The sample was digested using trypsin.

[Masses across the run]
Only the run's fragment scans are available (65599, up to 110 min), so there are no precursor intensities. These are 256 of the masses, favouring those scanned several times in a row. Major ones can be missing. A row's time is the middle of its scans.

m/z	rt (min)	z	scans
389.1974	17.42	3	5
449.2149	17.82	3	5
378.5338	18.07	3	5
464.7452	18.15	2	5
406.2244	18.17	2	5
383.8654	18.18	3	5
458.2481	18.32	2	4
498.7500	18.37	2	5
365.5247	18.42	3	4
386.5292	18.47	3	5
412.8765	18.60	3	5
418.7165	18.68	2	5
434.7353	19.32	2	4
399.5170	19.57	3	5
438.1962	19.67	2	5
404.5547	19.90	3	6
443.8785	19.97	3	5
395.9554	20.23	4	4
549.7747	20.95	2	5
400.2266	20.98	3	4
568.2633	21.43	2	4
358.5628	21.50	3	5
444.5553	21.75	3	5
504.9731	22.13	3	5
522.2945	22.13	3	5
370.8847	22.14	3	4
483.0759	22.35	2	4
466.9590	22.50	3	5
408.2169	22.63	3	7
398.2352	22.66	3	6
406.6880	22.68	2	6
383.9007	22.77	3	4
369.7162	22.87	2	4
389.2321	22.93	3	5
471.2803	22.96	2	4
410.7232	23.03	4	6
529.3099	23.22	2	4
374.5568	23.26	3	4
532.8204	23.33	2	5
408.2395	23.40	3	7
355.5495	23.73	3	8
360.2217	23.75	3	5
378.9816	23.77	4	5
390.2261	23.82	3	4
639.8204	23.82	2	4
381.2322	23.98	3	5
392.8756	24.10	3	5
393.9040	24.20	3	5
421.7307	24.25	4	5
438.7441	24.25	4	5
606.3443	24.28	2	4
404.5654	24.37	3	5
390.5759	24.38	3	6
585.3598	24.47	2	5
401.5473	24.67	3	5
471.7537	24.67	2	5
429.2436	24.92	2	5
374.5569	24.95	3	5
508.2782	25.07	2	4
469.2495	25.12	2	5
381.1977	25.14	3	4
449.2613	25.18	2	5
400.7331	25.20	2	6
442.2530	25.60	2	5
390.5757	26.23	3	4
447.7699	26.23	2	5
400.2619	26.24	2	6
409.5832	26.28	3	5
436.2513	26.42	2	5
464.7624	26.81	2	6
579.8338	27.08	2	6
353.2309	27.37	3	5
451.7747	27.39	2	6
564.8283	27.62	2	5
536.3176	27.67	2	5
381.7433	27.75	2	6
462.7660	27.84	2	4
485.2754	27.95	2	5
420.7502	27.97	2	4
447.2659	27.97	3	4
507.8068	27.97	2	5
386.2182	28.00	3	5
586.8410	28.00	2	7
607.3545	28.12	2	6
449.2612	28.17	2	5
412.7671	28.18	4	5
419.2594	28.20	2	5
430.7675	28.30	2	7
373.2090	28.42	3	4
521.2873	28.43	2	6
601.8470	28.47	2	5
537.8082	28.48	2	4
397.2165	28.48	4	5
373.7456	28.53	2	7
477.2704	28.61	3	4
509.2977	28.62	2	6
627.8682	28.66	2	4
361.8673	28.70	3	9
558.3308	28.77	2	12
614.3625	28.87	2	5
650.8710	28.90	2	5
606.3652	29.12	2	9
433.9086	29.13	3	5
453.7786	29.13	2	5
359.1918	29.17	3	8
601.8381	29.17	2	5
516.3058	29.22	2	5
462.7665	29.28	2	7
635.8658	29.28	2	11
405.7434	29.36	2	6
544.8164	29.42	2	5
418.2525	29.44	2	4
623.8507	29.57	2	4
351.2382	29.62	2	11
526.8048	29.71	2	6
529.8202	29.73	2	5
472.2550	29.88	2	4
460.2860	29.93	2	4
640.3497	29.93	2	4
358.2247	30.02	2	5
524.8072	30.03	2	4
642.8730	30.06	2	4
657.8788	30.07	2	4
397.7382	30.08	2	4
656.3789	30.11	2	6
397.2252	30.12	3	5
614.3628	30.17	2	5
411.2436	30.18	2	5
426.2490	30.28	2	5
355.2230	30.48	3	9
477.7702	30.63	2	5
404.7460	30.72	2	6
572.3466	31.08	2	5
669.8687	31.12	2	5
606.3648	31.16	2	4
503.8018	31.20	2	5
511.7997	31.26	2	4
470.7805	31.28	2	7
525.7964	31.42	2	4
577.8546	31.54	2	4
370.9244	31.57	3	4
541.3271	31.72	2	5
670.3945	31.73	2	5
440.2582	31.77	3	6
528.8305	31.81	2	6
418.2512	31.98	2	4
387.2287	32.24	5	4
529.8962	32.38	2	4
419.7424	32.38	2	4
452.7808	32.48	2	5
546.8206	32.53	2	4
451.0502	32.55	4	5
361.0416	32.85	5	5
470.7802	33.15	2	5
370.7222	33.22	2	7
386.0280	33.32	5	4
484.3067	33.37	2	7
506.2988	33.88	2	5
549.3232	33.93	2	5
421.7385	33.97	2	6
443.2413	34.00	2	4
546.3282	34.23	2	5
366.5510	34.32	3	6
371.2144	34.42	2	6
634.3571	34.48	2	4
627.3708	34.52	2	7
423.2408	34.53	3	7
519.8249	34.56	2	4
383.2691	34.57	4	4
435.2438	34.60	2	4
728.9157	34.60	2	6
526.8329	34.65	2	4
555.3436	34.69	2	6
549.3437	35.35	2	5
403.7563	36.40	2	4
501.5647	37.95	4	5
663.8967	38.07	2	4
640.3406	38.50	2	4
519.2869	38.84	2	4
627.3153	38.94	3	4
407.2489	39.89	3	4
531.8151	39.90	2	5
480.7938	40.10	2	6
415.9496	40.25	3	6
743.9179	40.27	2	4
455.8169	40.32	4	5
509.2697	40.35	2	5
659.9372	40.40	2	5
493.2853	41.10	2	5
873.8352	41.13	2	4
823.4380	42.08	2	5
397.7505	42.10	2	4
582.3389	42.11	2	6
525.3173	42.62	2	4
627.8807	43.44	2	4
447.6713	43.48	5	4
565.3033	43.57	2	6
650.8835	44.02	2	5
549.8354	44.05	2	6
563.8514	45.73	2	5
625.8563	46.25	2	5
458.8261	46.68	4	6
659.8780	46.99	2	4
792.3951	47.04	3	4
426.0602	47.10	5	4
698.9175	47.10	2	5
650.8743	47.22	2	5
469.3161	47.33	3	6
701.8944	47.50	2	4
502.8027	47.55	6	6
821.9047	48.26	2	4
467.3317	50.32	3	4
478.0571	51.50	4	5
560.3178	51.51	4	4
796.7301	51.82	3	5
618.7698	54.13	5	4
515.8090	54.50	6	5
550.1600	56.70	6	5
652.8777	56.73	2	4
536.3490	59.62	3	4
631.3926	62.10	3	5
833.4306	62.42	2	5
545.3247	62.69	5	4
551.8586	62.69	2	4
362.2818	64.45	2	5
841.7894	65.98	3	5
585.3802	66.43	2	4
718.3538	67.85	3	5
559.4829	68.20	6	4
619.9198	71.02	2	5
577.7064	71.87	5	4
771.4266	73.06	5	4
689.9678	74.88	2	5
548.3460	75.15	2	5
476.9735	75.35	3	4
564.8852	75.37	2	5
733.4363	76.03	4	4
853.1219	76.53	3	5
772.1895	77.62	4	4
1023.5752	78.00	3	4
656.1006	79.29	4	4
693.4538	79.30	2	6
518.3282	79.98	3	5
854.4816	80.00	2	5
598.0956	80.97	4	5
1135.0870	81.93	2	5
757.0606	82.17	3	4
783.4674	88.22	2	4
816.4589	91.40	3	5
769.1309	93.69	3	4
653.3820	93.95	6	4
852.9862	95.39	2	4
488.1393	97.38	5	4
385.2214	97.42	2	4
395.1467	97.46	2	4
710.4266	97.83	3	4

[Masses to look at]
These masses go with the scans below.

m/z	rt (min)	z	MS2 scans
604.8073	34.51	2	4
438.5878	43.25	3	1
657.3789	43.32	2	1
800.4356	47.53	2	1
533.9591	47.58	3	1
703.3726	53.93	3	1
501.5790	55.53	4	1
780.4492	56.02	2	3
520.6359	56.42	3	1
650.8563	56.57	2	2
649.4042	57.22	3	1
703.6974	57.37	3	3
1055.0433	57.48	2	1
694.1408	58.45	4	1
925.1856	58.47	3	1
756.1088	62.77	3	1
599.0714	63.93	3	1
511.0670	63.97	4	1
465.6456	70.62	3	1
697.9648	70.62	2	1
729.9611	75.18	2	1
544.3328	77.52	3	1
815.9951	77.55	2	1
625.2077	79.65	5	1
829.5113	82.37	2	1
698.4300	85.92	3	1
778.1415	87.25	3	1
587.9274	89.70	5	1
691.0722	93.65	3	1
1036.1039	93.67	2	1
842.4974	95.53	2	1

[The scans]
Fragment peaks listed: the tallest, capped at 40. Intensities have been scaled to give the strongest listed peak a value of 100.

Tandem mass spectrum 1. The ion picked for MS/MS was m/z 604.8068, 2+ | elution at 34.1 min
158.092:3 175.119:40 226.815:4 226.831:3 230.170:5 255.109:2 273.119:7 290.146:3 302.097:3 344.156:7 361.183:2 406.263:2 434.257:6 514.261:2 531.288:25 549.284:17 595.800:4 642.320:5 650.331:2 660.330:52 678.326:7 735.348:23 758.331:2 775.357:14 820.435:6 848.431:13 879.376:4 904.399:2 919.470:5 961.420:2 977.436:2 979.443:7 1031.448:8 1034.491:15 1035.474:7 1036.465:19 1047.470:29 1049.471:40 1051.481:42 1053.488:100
Best candidate: [TMTpro]-EDEGLADR 0.99
Fragment matches:
mz,ion
158.09,y1-NH3
175.12,y1
273.12,y2-NH3
290.15,y2
302.10,int. DEG
344.16,y3-NH3
361.18,y3
406.26,a1
434.26,b1
514.26,y5-NH3
531.29,y5
549.28,b2
595.80,prec-H2O^2
642.32,y6-H2O
650.33,a3
660.33,y6
678.33,b3
735.35,b4
758.33,y7-NH3
775.36,y7
820.44,a5
848.43,b5
919.47,b6
1034.49,b7

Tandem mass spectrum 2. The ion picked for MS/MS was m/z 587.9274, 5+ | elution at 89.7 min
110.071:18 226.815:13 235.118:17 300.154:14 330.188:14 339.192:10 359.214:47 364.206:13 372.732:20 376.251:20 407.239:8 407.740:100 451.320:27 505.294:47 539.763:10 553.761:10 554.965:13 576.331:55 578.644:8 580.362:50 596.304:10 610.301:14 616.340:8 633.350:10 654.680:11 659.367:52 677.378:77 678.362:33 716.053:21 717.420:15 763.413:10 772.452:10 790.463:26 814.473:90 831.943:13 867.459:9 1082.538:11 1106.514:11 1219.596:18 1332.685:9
Best candidate: [TMTpro]-AEATILADIAHQFWHIPHEK[TMTpro] 0.99
Fragment matches:
mz,ion
110.07,immonium H
235.12,int. PH
300.15,int. LAD
359.21,y3^2
376.25,b1
407.74,y4^2
451.32,y1
505.29,b2
554.97,y10^3
576.33,b3
578.64,y11^3
580.36,y2
616.34,y12^3
654.68,y13^3
659.37,b4-H2O
677.38,b4
678.36,y14^3
716.05,y15^3
717.42,y3
763.41,y9^2
772.45,b5-H2O
790.46,b5
814.47,y4
831.94,y10^2
867.46,y11^2

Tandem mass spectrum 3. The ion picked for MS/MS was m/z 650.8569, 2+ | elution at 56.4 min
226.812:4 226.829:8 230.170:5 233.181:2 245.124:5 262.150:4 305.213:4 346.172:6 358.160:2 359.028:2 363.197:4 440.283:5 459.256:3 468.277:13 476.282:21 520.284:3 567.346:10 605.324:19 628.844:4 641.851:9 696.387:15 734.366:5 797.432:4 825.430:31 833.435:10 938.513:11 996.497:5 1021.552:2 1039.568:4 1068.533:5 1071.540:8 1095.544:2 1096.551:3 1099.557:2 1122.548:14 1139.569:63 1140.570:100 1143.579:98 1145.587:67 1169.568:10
Best candidate: [TMTpro]-YVEELTSR 0.99
Fragment matches:
mz,ion
245.12,y2-NH3
262.15,y2
305.21,cleaved tag
346.17,y3-NH3
358.16,int. VEE
363.20,y3
440.28,a1
459.26,y4-NH3
468.28,b1
476.28,y4
567.35,b2
605.32,y5
641.85,prec-H2O^2
696.39,b3
734.37,y6
797.43,a4
825.43,b4
833.44,y7
938.51,b5
1021.55,b6-H2O
1039.57,b6

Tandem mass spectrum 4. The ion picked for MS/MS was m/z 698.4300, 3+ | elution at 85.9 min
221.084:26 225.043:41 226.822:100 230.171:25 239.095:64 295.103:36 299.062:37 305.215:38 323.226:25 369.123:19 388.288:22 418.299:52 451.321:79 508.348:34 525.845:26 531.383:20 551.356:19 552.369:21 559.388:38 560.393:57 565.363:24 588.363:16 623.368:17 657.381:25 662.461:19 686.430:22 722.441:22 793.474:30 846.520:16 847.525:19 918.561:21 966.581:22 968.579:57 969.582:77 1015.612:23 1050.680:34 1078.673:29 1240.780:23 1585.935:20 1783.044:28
Best candidate: [TMTpro]-LFRPFIPPVVDGK[TMTpro] 0.99
Fragment matches:
mz,ion
305.22,cleaved tag
418.30,b1
451.32,y1
508.35,y2
565.36,b2
588.36,b7^2
623.37,y3
686.43,b9^2
722.44,y4
793.47,b11^2
918.56,y6
1015.61,y7
1050.68,a6
1078.67,b6
1585.94,b11

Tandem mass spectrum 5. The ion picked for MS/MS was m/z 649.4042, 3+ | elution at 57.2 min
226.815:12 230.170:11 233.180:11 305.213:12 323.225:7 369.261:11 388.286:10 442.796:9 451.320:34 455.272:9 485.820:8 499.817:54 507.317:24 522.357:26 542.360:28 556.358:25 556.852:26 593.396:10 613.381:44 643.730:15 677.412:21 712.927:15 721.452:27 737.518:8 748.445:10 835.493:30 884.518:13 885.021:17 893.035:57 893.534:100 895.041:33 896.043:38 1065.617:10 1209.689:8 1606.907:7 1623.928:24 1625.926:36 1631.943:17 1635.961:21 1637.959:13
Best candidate: [TMTpro]-K[TMTpro]FNINAGAAK[TMTpro] 0.99
Fragment matches:
mz,ion
305.21,cleaved tag
369.26,b1^2
442.80,b2^2
451.32,y1
499.82,b3^2
522.36,y2
556.36,b4^2
593.40,y3
613.38,b5^2
643.73,prec-NH3^3
677.41,b7^2
712.93,b8^2
721.45,y5
737.52,b1
748.45,b9^2
835.49,y6
1209.69,y9

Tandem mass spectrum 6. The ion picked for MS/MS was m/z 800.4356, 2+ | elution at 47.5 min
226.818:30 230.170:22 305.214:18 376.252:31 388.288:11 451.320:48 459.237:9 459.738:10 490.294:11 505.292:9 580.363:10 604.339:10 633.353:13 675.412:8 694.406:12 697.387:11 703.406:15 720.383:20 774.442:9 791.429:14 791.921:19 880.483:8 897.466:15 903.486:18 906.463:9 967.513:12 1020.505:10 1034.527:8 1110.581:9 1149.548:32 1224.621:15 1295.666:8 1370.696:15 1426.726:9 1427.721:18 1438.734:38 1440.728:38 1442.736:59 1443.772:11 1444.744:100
Best candidate: [TMTpro]-ANGGVAEMDK[TMTpro] 0.99
Fragment matches:
mz,ion
305.21,cleaved tag
376.25,b1
451.32,y1
490.29,b2
604.34,b4
675.41,a5
697.39,y3
703.41,b5
774.44,b6
791.43,prec-H2O^2
791.92,prec-NH3^2
897.47,y5
903.49,b7
1034.53,b8
1110.58,y8
1149.55,b9
1224.62,y9

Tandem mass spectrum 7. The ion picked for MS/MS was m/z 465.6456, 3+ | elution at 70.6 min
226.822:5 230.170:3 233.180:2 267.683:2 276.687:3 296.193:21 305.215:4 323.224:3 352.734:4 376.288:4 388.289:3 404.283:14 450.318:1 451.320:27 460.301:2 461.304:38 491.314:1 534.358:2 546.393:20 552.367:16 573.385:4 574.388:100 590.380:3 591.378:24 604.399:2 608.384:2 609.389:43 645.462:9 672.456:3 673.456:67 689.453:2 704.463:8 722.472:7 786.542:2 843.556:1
Best candidate: [TMTpro]-VGLVIGTK[TMTpro] 0.99
Fragment matches:
mz,ion
267.68,y2-H2O^2
276.69,y2^2
296.19,y3-H2O^2
305.22,cleaved tag
352.73,y4-H2O^2
376.29,a1
404.28,b1
451.32,y1
461.30,b2
534.36,y2-H2O
546.39,a3
552.37,y2
574.39,b3
591.38,y3-H2O
609.39,y3
645.46,a4
673.46,b4
704.46,y4-H2O
722.47,y4
786.54,b5
843.56,b6

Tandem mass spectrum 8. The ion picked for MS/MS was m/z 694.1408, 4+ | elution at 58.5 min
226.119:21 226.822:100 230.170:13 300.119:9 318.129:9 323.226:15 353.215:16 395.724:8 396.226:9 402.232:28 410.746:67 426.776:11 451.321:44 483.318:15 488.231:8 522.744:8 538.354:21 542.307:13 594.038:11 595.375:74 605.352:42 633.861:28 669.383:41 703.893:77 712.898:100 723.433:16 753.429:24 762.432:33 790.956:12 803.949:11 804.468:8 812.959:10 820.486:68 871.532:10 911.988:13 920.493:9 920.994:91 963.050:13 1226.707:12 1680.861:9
Best candidate: [TMTpro]-K[TMTpro]DIEDGASVTTDLPQGSK[TMTpro] 0.99
Fragment matches:
mz,ion
226.12,int. PQ
300.12,int. TTD-H2O
318.13,int. TTD
353.22,y4-H2O^2
396.23,int. LPQG
402.23,y5-NH3^2
410.75,y5^2
426.78,b2^2
451.32,y1
483.32,b3^2
538.35,y2
595.38,y3
605.35,b5^2
633.86,b6^2
669.38,b7^2
703.89,b8-H2O^2
712.90,b8^2
723.43,y4
753.43,b9-H2O^2
762.43,b9^2
803.95,b10-H2O^2
812.96,b10^2
820.49,y5
911.99,b12-H2O^2
920.99,b12^2

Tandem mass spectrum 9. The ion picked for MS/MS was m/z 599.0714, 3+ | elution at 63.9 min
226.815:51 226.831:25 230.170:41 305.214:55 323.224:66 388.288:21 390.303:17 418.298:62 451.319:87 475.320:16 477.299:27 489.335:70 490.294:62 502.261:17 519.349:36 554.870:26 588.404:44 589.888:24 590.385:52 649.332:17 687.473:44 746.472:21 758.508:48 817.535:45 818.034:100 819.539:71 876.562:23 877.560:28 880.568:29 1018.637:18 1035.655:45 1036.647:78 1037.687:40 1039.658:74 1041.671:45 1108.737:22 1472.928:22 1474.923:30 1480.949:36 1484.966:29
Best candidate: [TMTpro]-LGLVAPGK[TMTpro]K[TMTpro] 0.99
Fragment matches:
mz,ion
305.21,cleaved tag
390.30,a1
418.30,b1
451.32,y1
475.32,b2
519.35,y4^2
554.87,y5^2
588.40,b3
687.47,b4
758.51,b5
1037.69,y4
1108.74,y5

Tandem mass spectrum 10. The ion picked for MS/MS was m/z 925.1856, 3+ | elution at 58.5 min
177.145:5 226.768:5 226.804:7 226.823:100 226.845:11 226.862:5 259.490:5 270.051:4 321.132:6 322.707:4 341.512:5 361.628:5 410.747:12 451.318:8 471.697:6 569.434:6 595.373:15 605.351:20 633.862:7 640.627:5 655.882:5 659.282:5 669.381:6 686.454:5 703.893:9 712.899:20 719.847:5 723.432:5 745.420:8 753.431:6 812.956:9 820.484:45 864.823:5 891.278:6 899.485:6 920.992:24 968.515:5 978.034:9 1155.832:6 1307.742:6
Same neutral mass as scan 8, at another charge and at about the same time. The peaks in common include scan 8's b8^2, b10^2, b12^2, y1, y3, y4, y5 and y5^2.
Best candidate: [TMTpro]-K[TMTpro]DIEDGASVTTDLPQGSK[TMTpro] 0.99
Fragment matches:
mz,ion
410.75,y5^2
451.32,y1
595.37,y3
605.35,b5^2
633.86,b6^2
669.38,b7^2
703.89,b8-H2O^2
712.90,b8^2
723.43,y4
753.43,b9-H2O^2
812.96,b10^2
820.48,y5
920.99,b12^2

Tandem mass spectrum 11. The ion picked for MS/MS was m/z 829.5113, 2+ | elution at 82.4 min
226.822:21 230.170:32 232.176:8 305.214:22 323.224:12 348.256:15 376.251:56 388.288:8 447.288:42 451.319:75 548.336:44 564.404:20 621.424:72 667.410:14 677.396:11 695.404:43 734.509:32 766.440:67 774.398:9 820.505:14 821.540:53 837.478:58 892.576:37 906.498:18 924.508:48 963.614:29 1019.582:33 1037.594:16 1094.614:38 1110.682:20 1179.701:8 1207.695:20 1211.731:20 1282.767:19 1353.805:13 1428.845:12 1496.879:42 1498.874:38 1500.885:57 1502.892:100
Best candidate: [TMTpro]-AATFAASLGLK[TMTpro] 0.99
Fragment matches:
mz,ion
305.21,cleaved tag
348.26,a1
376.25,b1
447.29,b2
451.32,y1
548.34,b3
564.40,y2
621.42,y3
667.41,a4
677.40,b4-H2O
695.40,b4
734.51,y4
766.44,b5
820.51,prec-H2O^2
821.54,y5
837.48,b6
892.58,y6
906.50,b7-H2O
924.51,b7
963.61,y7
1019.58,b8-H2O
1037.59,b8
1094.61,b9
1110.68,y8
1179.70,a10
1207.70,b10
1211.73,y9
1282.77,y10

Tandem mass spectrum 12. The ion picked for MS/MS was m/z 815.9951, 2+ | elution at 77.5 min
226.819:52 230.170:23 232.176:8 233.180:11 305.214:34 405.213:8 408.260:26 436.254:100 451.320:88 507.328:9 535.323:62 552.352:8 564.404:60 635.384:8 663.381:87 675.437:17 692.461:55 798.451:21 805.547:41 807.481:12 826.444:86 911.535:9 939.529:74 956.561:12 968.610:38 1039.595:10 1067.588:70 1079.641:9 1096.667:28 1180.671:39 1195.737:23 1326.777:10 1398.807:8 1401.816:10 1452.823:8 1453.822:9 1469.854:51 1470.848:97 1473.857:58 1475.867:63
Best candidate: [TMTpro]-MVQYLQIK[TMTpro] 0.99
Fragment matches:
mz,ion
305.21,cleaved tag
405.21,int. QYL
408.26,a1
436.25,b1
451.32,y1
507.33,a2
535.32,b2
564.40,y2
635.38,a3
663.38,b3
675.44,y3-NH3
692.46,y3
798.45,a4
805.55,y4
807.48,prec-NH3^2
826.44,b4
911.54,a5
939.53,b5
968.61,y5
1039.60,a6
1067.59,b6
1079.64,y6-NH3
1096.67,y6
1180.67,b7
1195.74,y7

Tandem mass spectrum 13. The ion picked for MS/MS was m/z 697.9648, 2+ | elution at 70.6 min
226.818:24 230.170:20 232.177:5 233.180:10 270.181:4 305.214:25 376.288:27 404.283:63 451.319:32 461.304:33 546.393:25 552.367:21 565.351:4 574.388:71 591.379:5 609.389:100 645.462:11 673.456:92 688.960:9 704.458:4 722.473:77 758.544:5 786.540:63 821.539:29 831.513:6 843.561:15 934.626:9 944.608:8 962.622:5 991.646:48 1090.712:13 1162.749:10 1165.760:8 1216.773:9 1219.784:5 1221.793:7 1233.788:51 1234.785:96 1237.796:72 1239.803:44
Same neutral mass as scan 7, in a different charge state and at about the same time. Recurring here: that scan's b3, b4, b5, b6, y1, y2, y3 and y4.
Best candidate: [TMTpro]-VGLVIGTK[TMTpro] 0.99
Fragment matches:
mz,ion
270.18,int. GLV
305.21,cleaved tag
376.29,a1
404.28,b1
451.32,y1
461.30,b2
546.39,a3
552.37,y2
574.39,b3
591.38,y3-H2O
609.39,y3
645.46,a4
673.46,b4
688.96,prec-H2O^2
704.46,y4-H2O
722.47,y4
758.54,a5
786.54,b5
821.54,y5
843.56,b6
934.63,y6
944.61,b7
991.65,y7

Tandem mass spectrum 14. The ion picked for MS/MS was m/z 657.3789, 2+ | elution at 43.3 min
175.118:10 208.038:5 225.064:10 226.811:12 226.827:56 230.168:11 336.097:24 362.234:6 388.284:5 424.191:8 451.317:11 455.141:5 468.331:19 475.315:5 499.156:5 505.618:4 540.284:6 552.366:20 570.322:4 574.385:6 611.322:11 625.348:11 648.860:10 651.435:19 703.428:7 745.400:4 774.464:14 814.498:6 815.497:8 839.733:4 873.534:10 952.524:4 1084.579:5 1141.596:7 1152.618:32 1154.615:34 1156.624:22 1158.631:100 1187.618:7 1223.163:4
Best candidate: [TMTpro]-GIVEAVHER 0.99
Fragment matches:
mz,ion
175.12,y1
362.23,b1
424.19,y3-NH3
475.32,b2
540.28,y4
570.32,b8^2
574.39,b3
611.32,y5
648.86,prec-NH3^2
703.43,b4
774.46,b5
873.53,b6
952.52,y8

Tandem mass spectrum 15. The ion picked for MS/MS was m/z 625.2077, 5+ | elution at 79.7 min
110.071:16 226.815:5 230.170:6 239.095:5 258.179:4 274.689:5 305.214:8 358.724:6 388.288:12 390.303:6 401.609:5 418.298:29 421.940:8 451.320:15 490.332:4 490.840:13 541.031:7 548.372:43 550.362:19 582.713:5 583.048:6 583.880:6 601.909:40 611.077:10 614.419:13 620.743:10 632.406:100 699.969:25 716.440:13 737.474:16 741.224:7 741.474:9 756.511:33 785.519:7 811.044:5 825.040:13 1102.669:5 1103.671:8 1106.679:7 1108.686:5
Best candidate: [TMTpro]-LPVVGK[TMTpro]PVLHPIPWK[TMTpro]PK[TMTpro] 0.99
Fragment matches:
mz,ion
110.07,immonium H
274.69,y2^2
305.21,cleaved tag
390.30,a1
418.30,b1
421.94,y5^3
451.32,y1
490.33,int. GK[TMTpro]
490.84,y3^2
548.37,y2
550.36,b10^3
582.71,b11^3
583.05,b11^3 13C
583.88,y4^2
601.91,b6^2
614.42,b3
632.41,y5^2
699.97,b8^2
716.44,int. PWK[TMTpro]
737.47,y7^2
756.51,b9^2
785.52,int. PVVGK[TMTpro]
825.04,b10^2

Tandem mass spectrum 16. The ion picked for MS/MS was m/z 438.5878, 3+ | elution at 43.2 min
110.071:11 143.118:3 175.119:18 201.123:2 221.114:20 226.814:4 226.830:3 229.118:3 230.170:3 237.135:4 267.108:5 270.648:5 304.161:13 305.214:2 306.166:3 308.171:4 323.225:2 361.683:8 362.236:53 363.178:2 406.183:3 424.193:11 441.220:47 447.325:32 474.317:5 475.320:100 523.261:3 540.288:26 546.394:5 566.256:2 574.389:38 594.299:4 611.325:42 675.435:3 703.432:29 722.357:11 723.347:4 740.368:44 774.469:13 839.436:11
Same neutral mass as scan 14, at another charge and at about the same time. Recurring here: that scan's b1, b2, b3, b4, b5, y1, y4 and y5.
Best candidate: [TMTpro]-GIVEAVHER 0.99
Fragment matches:
mz,ion
110.07,immonium H
175.12,y1
201.12,int. VE-CO
221.11,y3^2
229.12,int. VE
237.14,int. VH
267.11,int. HE
270.65,y4^2
304.16,y2
305.21,cleaved tag
306.17,y5^2
308.17,int. AVH
361.68,y6-H2O^2
362.24,b1
424.19,y3-NH3
441.22,y3
447.33,a2
475.32,b2
523.26,y4-NH3
540.29,y4
546.39,a3
574.39,b3
594.30,y5-NH3
611.33,y5
675.44,a4
703.43,b4
722.36,y6-H2O
723.35,y6-NH3
740.37,y6
774.47,b5
839.44,y7

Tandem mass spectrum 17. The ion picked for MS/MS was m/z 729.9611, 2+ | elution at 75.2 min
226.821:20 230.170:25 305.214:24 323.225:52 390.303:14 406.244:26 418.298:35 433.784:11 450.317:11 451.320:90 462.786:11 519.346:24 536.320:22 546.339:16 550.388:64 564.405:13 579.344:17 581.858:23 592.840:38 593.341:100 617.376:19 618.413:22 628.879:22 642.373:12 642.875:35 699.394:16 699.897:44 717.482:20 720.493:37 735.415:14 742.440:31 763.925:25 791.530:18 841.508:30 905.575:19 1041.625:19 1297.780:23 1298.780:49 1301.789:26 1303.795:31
Best candidate: [TMTpro]-LTVVGFSK[TMTpro] 0.99
Fragment matches:
mz,ion
305.21,cleaved tag
390.30,a1
418.30,b1
451.32,y1
519.35,b2
618.41,b3
717.48,b4
742.44,y4
841.51,y5
1041.63,y7

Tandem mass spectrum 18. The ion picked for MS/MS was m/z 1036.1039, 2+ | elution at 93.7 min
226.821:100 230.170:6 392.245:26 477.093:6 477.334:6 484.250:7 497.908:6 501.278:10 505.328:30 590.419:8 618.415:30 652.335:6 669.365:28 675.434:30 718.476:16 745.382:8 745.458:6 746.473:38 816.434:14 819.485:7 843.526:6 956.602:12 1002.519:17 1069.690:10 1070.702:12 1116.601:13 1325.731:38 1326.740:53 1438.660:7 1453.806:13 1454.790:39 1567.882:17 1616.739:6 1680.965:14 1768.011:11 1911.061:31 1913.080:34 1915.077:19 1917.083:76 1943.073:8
Best candidate: [TMTpro]-SLLGAPLIWFPAPAASR 0.99
Fragment matches:
mz,ion
392.25,b1
477.33,a2
484.25,y5-NH3
501.28,y5
505.33,b2
590.42,a3
618.42,b3
652.34,y7-NH3
669.37,y7
675.43,b4
718.48,a5
746.47,b5
816.43,y8
843.53,b6
956.60,b7
1002.52,y9
1069.69,b8
1070.70,b8 13C
1325.73,y12
1326.74,y12 13C
1453.81,y14

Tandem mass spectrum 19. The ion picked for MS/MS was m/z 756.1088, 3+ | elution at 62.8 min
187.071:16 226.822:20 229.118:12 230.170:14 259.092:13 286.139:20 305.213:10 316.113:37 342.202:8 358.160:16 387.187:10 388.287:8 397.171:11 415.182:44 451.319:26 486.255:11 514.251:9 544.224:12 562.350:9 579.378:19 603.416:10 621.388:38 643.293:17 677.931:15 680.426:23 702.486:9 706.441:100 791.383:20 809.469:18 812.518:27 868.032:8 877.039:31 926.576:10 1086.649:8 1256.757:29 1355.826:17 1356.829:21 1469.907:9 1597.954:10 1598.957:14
Best candidate: VGEEVEIVGIK[TMTpro]ETQK[TMTpro] 0.99
Fragment matches:
mz,ion
187.07,int. GE
229.12,int. EV
259.09,int. EE
286.14,b3
305.21,cleaved tag
316.11,int. GEE
342.20,int. VEI
358.16,int. EEV
387.19,a4
397.17,b4-H2O
415.18,b4
451.32,y1
486.26,a5
514.25,b5
562.35,y2-NH3
579.38,y2
603.42,int. GIK[TMTpro]
621.39,y5^2
643.29,b6
677.93,y6^2
680.43,y3
702.49,int. VGIK[TMTpro]
706.44,y7^2
809.47,y4
812.52,y9^2
868.03,y10-H2O^2
877.04,y10^2
926.58,y11^2

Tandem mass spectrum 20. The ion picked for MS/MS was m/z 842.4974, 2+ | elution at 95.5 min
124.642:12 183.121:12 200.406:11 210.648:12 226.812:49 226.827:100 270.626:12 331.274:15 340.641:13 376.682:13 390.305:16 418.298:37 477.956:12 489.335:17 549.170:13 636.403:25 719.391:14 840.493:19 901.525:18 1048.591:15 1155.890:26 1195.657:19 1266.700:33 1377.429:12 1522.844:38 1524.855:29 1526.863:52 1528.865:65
Best candidate: [TMTpro]-LAFFGPFIGAIAR 0.60 or [TMTpro]-LAFFGPFIGALAR 0.30
Mass alone cannot separate the I and L versions.
Fragment matches (top candidate):
mz,ion
390.31,a1
418.30,b1
489.34,b2
636.40,b3
840.49,b5
901.53,y9
1048.59,y10
1195.66,y11
1266.70,y12

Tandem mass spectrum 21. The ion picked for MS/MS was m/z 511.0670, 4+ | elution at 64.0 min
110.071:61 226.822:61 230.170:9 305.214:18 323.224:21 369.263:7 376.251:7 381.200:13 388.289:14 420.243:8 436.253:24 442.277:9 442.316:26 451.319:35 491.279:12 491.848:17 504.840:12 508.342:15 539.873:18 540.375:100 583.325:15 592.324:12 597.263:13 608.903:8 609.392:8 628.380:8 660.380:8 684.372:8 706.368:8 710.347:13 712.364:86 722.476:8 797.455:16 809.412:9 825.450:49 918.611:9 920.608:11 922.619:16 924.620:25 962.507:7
Best candidate: [TMTpro]-MFEIHPVK[TMTpro]K[TMTpro] 0.99
Fragment matches:
mz,ion
110.07,immonium H
305.21,cleaved tag
436.25,b1
442.32,y2^2
451.32,y1
491.85,y3^2
540.38,y4^2
583.33,b2
608.90,y5^2
684.37,a3
712.36,b3
797.46,a4
825.45,b4
962.51,b5

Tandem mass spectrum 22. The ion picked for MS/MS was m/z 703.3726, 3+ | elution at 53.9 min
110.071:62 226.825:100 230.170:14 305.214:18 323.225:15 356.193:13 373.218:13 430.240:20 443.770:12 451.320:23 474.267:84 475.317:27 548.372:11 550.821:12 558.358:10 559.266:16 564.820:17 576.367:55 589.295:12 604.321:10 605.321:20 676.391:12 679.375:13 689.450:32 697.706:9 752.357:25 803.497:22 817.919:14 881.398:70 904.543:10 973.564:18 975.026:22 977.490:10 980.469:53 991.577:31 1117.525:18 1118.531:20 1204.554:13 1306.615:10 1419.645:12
Best candidate: [TMTpro]-GITINTSHVEYDTPTR 0.99
Fragment matches:
mz,ion
110.07,immonium H
305.21,cleaved tag
356.19,y3-NH3
373.22,y3
474.27,y4
475.32,b2
548.37,a3
558.36,b3-H2O
559.27,y9^2
564.82,b8^2
576.37,b3
589.30,y5
689.45,b4
752.36,y6
803.50,b5
817.92,b12^2
881.40,y7
904.54,b6
973.56,b7-H2O
980.47,y8
991.58,b7
1117.53,y9
1118.53,y9 13C
1204.55,y10
1419.65,y12

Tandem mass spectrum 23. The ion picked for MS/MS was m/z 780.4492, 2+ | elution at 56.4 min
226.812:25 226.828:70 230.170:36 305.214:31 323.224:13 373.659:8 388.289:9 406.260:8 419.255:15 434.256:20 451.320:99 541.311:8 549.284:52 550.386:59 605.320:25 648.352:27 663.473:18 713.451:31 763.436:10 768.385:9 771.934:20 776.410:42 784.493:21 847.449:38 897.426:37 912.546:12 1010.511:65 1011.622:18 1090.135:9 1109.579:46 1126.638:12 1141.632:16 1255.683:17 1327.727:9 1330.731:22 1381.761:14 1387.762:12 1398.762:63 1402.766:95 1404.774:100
Best candidate: [TMTpro]-EDVQAYVK[TMTpro] 0.99
Fragment matches:
mz,ion
305.21,cleaved tag
406.26,a1
434.26,b1
451.32,y1
549.28,b2
550.39,y2
648.35,b3
713.45,y3
771.93,prec-NH3^2
776.41,b4
784.49,y4
847.45,b5
912.55,y5
1010.51,b6
1011.62,y6
1109.58,b7
1126.64,y7

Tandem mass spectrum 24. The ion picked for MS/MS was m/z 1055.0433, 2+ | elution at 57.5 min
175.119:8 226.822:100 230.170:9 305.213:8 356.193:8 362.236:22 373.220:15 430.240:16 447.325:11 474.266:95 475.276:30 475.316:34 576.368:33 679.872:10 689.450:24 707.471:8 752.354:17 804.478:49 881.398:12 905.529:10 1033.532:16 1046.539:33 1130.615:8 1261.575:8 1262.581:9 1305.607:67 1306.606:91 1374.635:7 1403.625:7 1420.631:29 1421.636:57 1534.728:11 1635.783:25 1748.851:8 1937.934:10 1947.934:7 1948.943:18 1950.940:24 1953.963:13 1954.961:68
Compared with scan 22, the neutral mass is about 0.98 Da heavier. The peaks in common include scan 22's b2, b3, b4, y3, y4, y6 and y7. Moved by the same mass: that scan's b5 to 804.48, b6 to 905.53, y12 to 1420.63.
Best candidate: [TMTpro]-GITIN[Deamidated]TSHVEYDTPTR 0.99
Fragment matches:
mz,ion
175.12,y1
305.21,cleaved tag
356.19,y3-NH3
362.24,b1
373.22,y3
447.33,a2
474.27,y4
475.32,b2
576.37,b3
689.45,b4
752.35,y6
804.48,b5
881.40,y7
905.53,b6
1305.61,y11
1306.61,y11 13C
1420.63,y12

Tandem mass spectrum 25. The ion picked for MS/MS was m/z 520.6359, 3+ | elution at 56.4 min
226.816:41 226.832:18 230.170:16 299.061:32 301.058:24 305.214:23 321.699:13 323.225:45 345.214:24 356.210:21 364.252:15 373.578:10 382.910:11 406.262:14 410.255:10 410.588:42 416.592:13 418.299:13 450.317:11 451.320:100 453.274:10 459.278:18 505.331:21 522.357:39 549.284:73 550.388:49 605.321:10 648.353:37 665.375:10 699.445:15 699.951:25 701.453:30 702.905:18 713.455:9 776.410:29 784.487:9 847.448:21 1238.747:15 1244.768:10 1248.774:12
Same neutral mass as scan 23, at another charge and at about the same time. The peaks in common include that scan's b2, b3, b4, b5, y1, y2, y3 and y4.
Best candidate: [TMTpro]-EDVQAYVK[TMTpro] 0.99
Fragment matches:
mz,ion
305.21,cleaved tag
406.26,a1
451.32,y1
549.28,b2
550.39,y2
648.35,b3
713.46,y3
776.41,b4
784.49,y4
847.45,b5

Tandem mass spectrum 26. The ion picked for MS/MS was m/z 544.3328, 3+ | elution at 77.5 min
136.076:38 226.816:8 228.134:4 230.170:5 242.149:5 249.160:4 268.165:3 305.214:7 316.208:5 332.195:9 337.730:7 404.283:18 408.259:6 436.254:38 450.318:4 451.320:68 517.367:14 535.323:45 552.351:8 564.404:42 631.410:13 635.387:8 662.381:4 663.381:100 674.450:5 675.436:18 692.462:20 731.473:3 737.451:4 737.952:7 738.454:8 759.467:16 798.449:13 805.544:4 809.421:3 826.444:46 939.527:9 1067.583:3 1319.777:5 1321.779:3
The same neutral mass as scan 12, in a different charge state and at about the same time. Shared peaks include scan 12's b3, b4, b5, b6, y1, y2, y3 and y4.
Best candidate: [TMTpro]-MVQYLQIK[TMTpro] 0.99
Fragment matches:
mz,ion
136.08,immonium Y
228.13,int. VQ
242.15,int. LQ
305.21,cleaved tag
408.26,a1
436.25,b1
451.32,y1
535.32,b2
564.40,y2
635.39,a3
663.38,b3
674.45,y3-H2O
675.44,y3-NH3
692.46,y3
798.45,a4
805.54,y4
809.42,b4-NH3
826.44,b4
939.53,b5
1067.58,b6

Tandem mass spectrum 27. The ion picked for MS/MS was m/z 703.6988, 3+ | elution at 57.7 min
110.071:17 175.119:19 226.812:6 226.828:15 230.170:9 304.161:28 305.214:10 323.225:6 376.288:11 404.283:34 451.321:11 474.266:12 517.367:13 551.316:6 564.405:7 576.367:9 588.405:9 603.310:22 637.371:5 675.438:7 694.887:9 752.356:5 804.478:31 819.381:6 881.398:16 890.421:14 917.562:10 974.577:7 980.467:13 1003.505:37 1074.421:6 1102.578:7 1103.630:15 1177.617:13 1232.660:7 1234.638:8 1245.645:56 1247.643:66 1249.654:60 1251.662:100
The same neutral mass as scan 24, at another charge and at about the same time. Shared peaks include that scan's b3, b5, y1, y4, y6 and y7.
Best candidate: [TMTpro]-GITIN[Deamidated]TSHVEYDTPTR 0.90
Fragment matches:
mz,ion
110.07,immonium H
175.12,y1
305.21,cleaved tag
474.27,y4
576.37,b3
752.36,y6
804.48,b5
881.40,y7
980.47,y8

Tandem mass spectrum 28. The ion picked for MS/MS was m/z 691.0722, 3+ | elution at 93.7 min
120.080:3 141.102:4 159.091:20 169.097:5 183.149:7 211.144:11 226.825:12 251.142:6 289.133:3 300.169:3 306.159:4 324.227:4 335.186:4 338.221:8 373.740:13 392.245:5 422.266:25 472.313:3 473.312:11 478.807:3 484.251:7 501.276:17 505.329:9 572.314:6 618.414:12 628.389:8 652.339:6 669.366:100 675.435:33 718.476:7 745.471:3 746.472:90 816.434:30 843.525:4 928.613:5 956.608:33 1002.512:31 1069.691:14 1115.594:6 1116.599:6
The same neutral mass as scan 18, in a different charge state and at about the same time. Recurring here: that scan's b5, b6, b7, b8, y5, y7, y8 and y9.
Best candidate: [TMTpro]-SLLGAPLIWFPAPAASR 0.99
Fragment matches:
mz,ion
120.08,immonium F
141.10,int. AP-CO
159.09,immonium W
169.10,int. AP
183.15,int. PL-CO
211.14,int. PL
251.14,y5^2
300.17,int. IW
324.23,int. PLI
335.19,y7^2
392.25,b1
484.25,y5-NH3
501.28,y5
505.33,b2
572.31,y6
618.41,b3
652.34,y7-NH3
669.37,y7
675.44,b4
718.48,a5
746.47,b5
816.43,y8
843.53,b6
928.61,a7
956.61,b7
1002.51,y9
1069.69,b8
1115.59,y10
1116.60,y10 13C

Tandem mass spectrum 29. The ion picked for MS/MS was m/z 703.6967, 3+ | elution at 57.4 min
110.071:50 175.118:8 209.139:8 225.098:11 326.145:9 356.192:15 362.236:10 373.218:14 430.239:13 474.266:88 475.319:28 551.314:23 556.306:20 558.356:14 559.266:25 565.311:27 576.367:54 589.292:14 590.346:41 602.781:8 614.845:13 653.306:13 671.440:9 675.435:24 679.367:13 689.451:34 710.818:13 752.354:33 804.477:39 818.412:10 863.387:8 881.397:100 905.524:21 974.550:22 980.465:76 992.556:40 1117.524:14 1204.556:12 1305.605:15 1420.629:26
Same neutral mass as scan 24, in a different charge state and at about the same time. The peaks in common include scan 24's b6, y1, y3, y4, y6, y7, y11 and y12.
Best candidate: [TMTpro]-GITIN[Deamidated]TSHVEYDTPTR 0.99
Fragment matches:
mz,ion
110.07,immonium H
175.12,y1
225.10,int. SH
326.15,int. TSH
356.19,y3-NH3
362.24,b1
373.22,y3
474.27,y4
475.32,b2
556.31,b8-H2O^2
558.36,b3-H2O
559.27,y9^2
565.31,b8^2
576.37,b3
589.29,y5
602.78,y10^2
614.85,b9^2
653.31,y11^2
671.44,b4-H2O
679.37,b10^2
689.45,b4
710.82,y12^2
752.35,y6
804.48,b5
818.41,b12^2
863.39,y7-H2O
881.40,y7
905.52,b6
974.55,b7-H2O
980.47,y8
992.56,b7
1117.52,y9
1204.56,y10
1305.61,y11
1420.63,y12

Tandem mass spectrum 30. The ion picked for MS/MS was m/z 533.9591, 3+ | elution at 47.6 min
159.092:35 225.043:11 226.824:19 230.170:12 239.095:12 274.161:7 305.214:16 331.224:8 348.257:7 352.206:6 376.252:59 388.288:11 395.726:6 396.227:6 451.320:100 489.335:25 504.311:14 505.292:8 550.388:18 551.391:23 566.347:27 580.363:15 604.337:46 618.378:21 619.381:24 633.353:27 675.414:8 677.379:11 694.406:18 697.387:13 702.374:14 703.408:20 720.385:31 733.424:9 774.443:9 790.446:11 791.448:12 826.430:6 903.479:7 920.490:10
Same neutral mass as scan 6, at another charge and at about the same time. Shared peaks include scan 6's b1, b4, b5, b6, b7, y1 and y3.
Best candidate: [TMTpro]-ANGGVAEMDK[TMTpro] 0.99
Fragment matches:
mz,ion
305.21,cleaved tag
348.26,a1
376.25,b1
451.32,y1
566.35,y2
604.34,b4
675.41,a5
697.39,y3
703.41,b5
774.44,b6
826.43,y4
903.48,b7

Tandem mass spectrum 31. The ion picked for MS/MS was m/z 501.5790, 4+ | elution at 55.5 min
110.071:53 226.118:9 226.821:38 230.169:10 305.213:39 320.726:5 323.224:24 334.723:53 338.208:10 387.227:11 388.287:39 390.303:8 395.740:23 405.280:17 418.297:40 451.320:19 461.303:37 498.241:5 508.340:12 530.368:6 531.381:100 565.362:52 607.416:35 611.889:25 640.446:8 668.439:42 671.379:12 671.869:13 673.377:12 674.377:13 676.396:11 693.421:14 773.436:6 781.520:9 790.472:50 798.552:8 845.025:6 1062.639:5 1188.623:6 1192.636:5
Best candidate: [TMTpro]-LIHIK[TMTpro]PQGGK[TMTpro] 0.99
Fragment matches:
mz,ion
110.07,immonium H
226.12,int. PQ
305.21,cleaved tag
334.72,b3^2
387.23,y5-NH3^2
390.30,a1
395.74,y5^2
405.28,b5^3
418.30,b1
451.32,y1
508.34,y2
531.38,b2
565.36,y3
607.42,b5^2
611.89,y6^2
640.45,a3
668.44,b3
676.40,y4-NH3
693.42,y4
781.52,b4
790.47,y5

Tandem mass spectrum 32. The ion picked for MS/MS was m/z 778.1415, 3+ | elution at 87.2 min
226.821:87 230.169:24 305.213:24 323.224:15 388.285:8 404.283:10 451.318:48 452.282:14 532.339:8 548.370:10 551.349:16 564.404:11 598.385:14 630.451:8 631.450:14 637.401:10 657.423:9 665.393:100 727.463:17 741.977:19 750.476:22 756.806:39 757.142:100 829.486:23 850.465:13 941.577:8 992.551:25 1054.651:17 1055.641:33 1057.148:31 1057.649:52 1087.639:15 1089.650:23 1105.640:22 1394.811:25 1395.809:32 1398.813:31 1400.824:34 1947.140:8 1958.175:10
Best candidate: [TMTpro]-M[Oxidation]GLVEPLK[TMTpro]ELFK[TMTpro] 0.90
Fragment matches:
mz,ion
305.21,cleaved tag
451.32,y1
598.39,y2
657.42,b4-CH4SO
741.98,y7^2
756.81,prec-CH4SO^3
757.14,prec-CH4SO^3 13C
850.47,b5

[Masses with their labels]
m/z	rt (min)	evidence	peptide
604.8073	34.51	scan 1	[TMTpro]-EDEGLADR
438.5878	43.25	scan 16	[TMTpro]-GIVEAVHER
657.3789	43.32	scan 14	[TMTpro]-GIVEAVHER
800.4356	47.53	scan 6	[TMTpro]-ANGGVAEMDK[TMTpro]
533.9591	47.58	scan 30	[TMTpro]-ANGGVAEMDK[TMTpro]
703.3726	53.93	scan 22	[TMTpro]-GITINTSHVEYDTPTR
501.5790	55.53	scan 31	[TMTpro]-LIHIK[TMTpro]PQGGK[TMTpro]
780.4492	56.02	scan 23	[TMTpro]-EDVQAYVK[TMTpro]
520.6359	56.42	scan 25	[TMTpro]-EDVQAYVK[TMTpro]
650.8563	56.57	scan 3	[TMTpro]-YVEELTSR
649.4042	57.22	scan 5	[TMTpro]-K[TMTpro]FNINAGAAK[TMTpro]
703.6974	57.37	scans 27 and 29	[TMTpro]-GITIN[Deamidated]TSHVEYDTPTR
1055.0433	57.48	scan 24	[TMTpro]-GITIN[Deamidated]TSHVEYDTPTR
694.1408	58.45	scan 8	[TMTpro]-K[TMTpro]DIEDGASVTTDLPQGSK[TMTpro]
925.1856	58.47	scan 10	[TMTpro]-K[TMTpro]DIEDGASVTTDLPQGSK[TMTpro]
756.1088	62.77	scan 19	VGEEVEIVGIK[TMTpro]ETQK[TMTpro]
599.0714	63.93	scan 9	[TMTpro]-LGLVAPGK[TMTpro]K[TMTpro]
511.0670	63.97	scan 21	[TMTpro]-MFEIHPVK[TMTpro]K[TMTpro]
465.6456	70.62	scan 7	[TMTpro]-VGLVIGTK[TMTpro]
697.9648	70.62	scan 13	[TMTpro]-VGLVIGTK[TMTpro]
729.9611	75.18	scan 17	[TMTpro]-LTVVGFSK[TMTpro]
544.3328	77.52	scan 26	[TMTpro]-MVQYLQIK[TMTpro]
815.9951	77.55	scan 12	[TMTpro]-MVQYLQIK[TMTpro]
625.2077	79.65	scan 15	[TMTpro]-LPVVGK[TMTpro]PVLHPIPWK[TMTpro]PK[TMTpro]
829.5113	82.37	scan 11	[TMTpro]-AATFAASLGLK[TMTpro]
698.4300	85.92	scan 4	[TMTpro]-LFRPFIPPVVDGK[TMTpro]
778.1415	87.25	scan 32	[TMTpro]-M[Oxidation]GLVEPLK[TMTpro]ELFK[TMTpro]
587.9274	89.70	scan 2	[TMTpro]-AEATILADIAHQFWHIPHEK[TMTpro]
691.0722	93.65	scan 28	[TMTpro]-SLLGAPLIWFPAPAASR
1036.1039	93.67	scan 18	[TMTpro]-SLLGAPLIWFPAPAASR
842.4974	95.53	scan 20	[TMTpro]-LAFFGPFIGAIAR (I or L uncertain)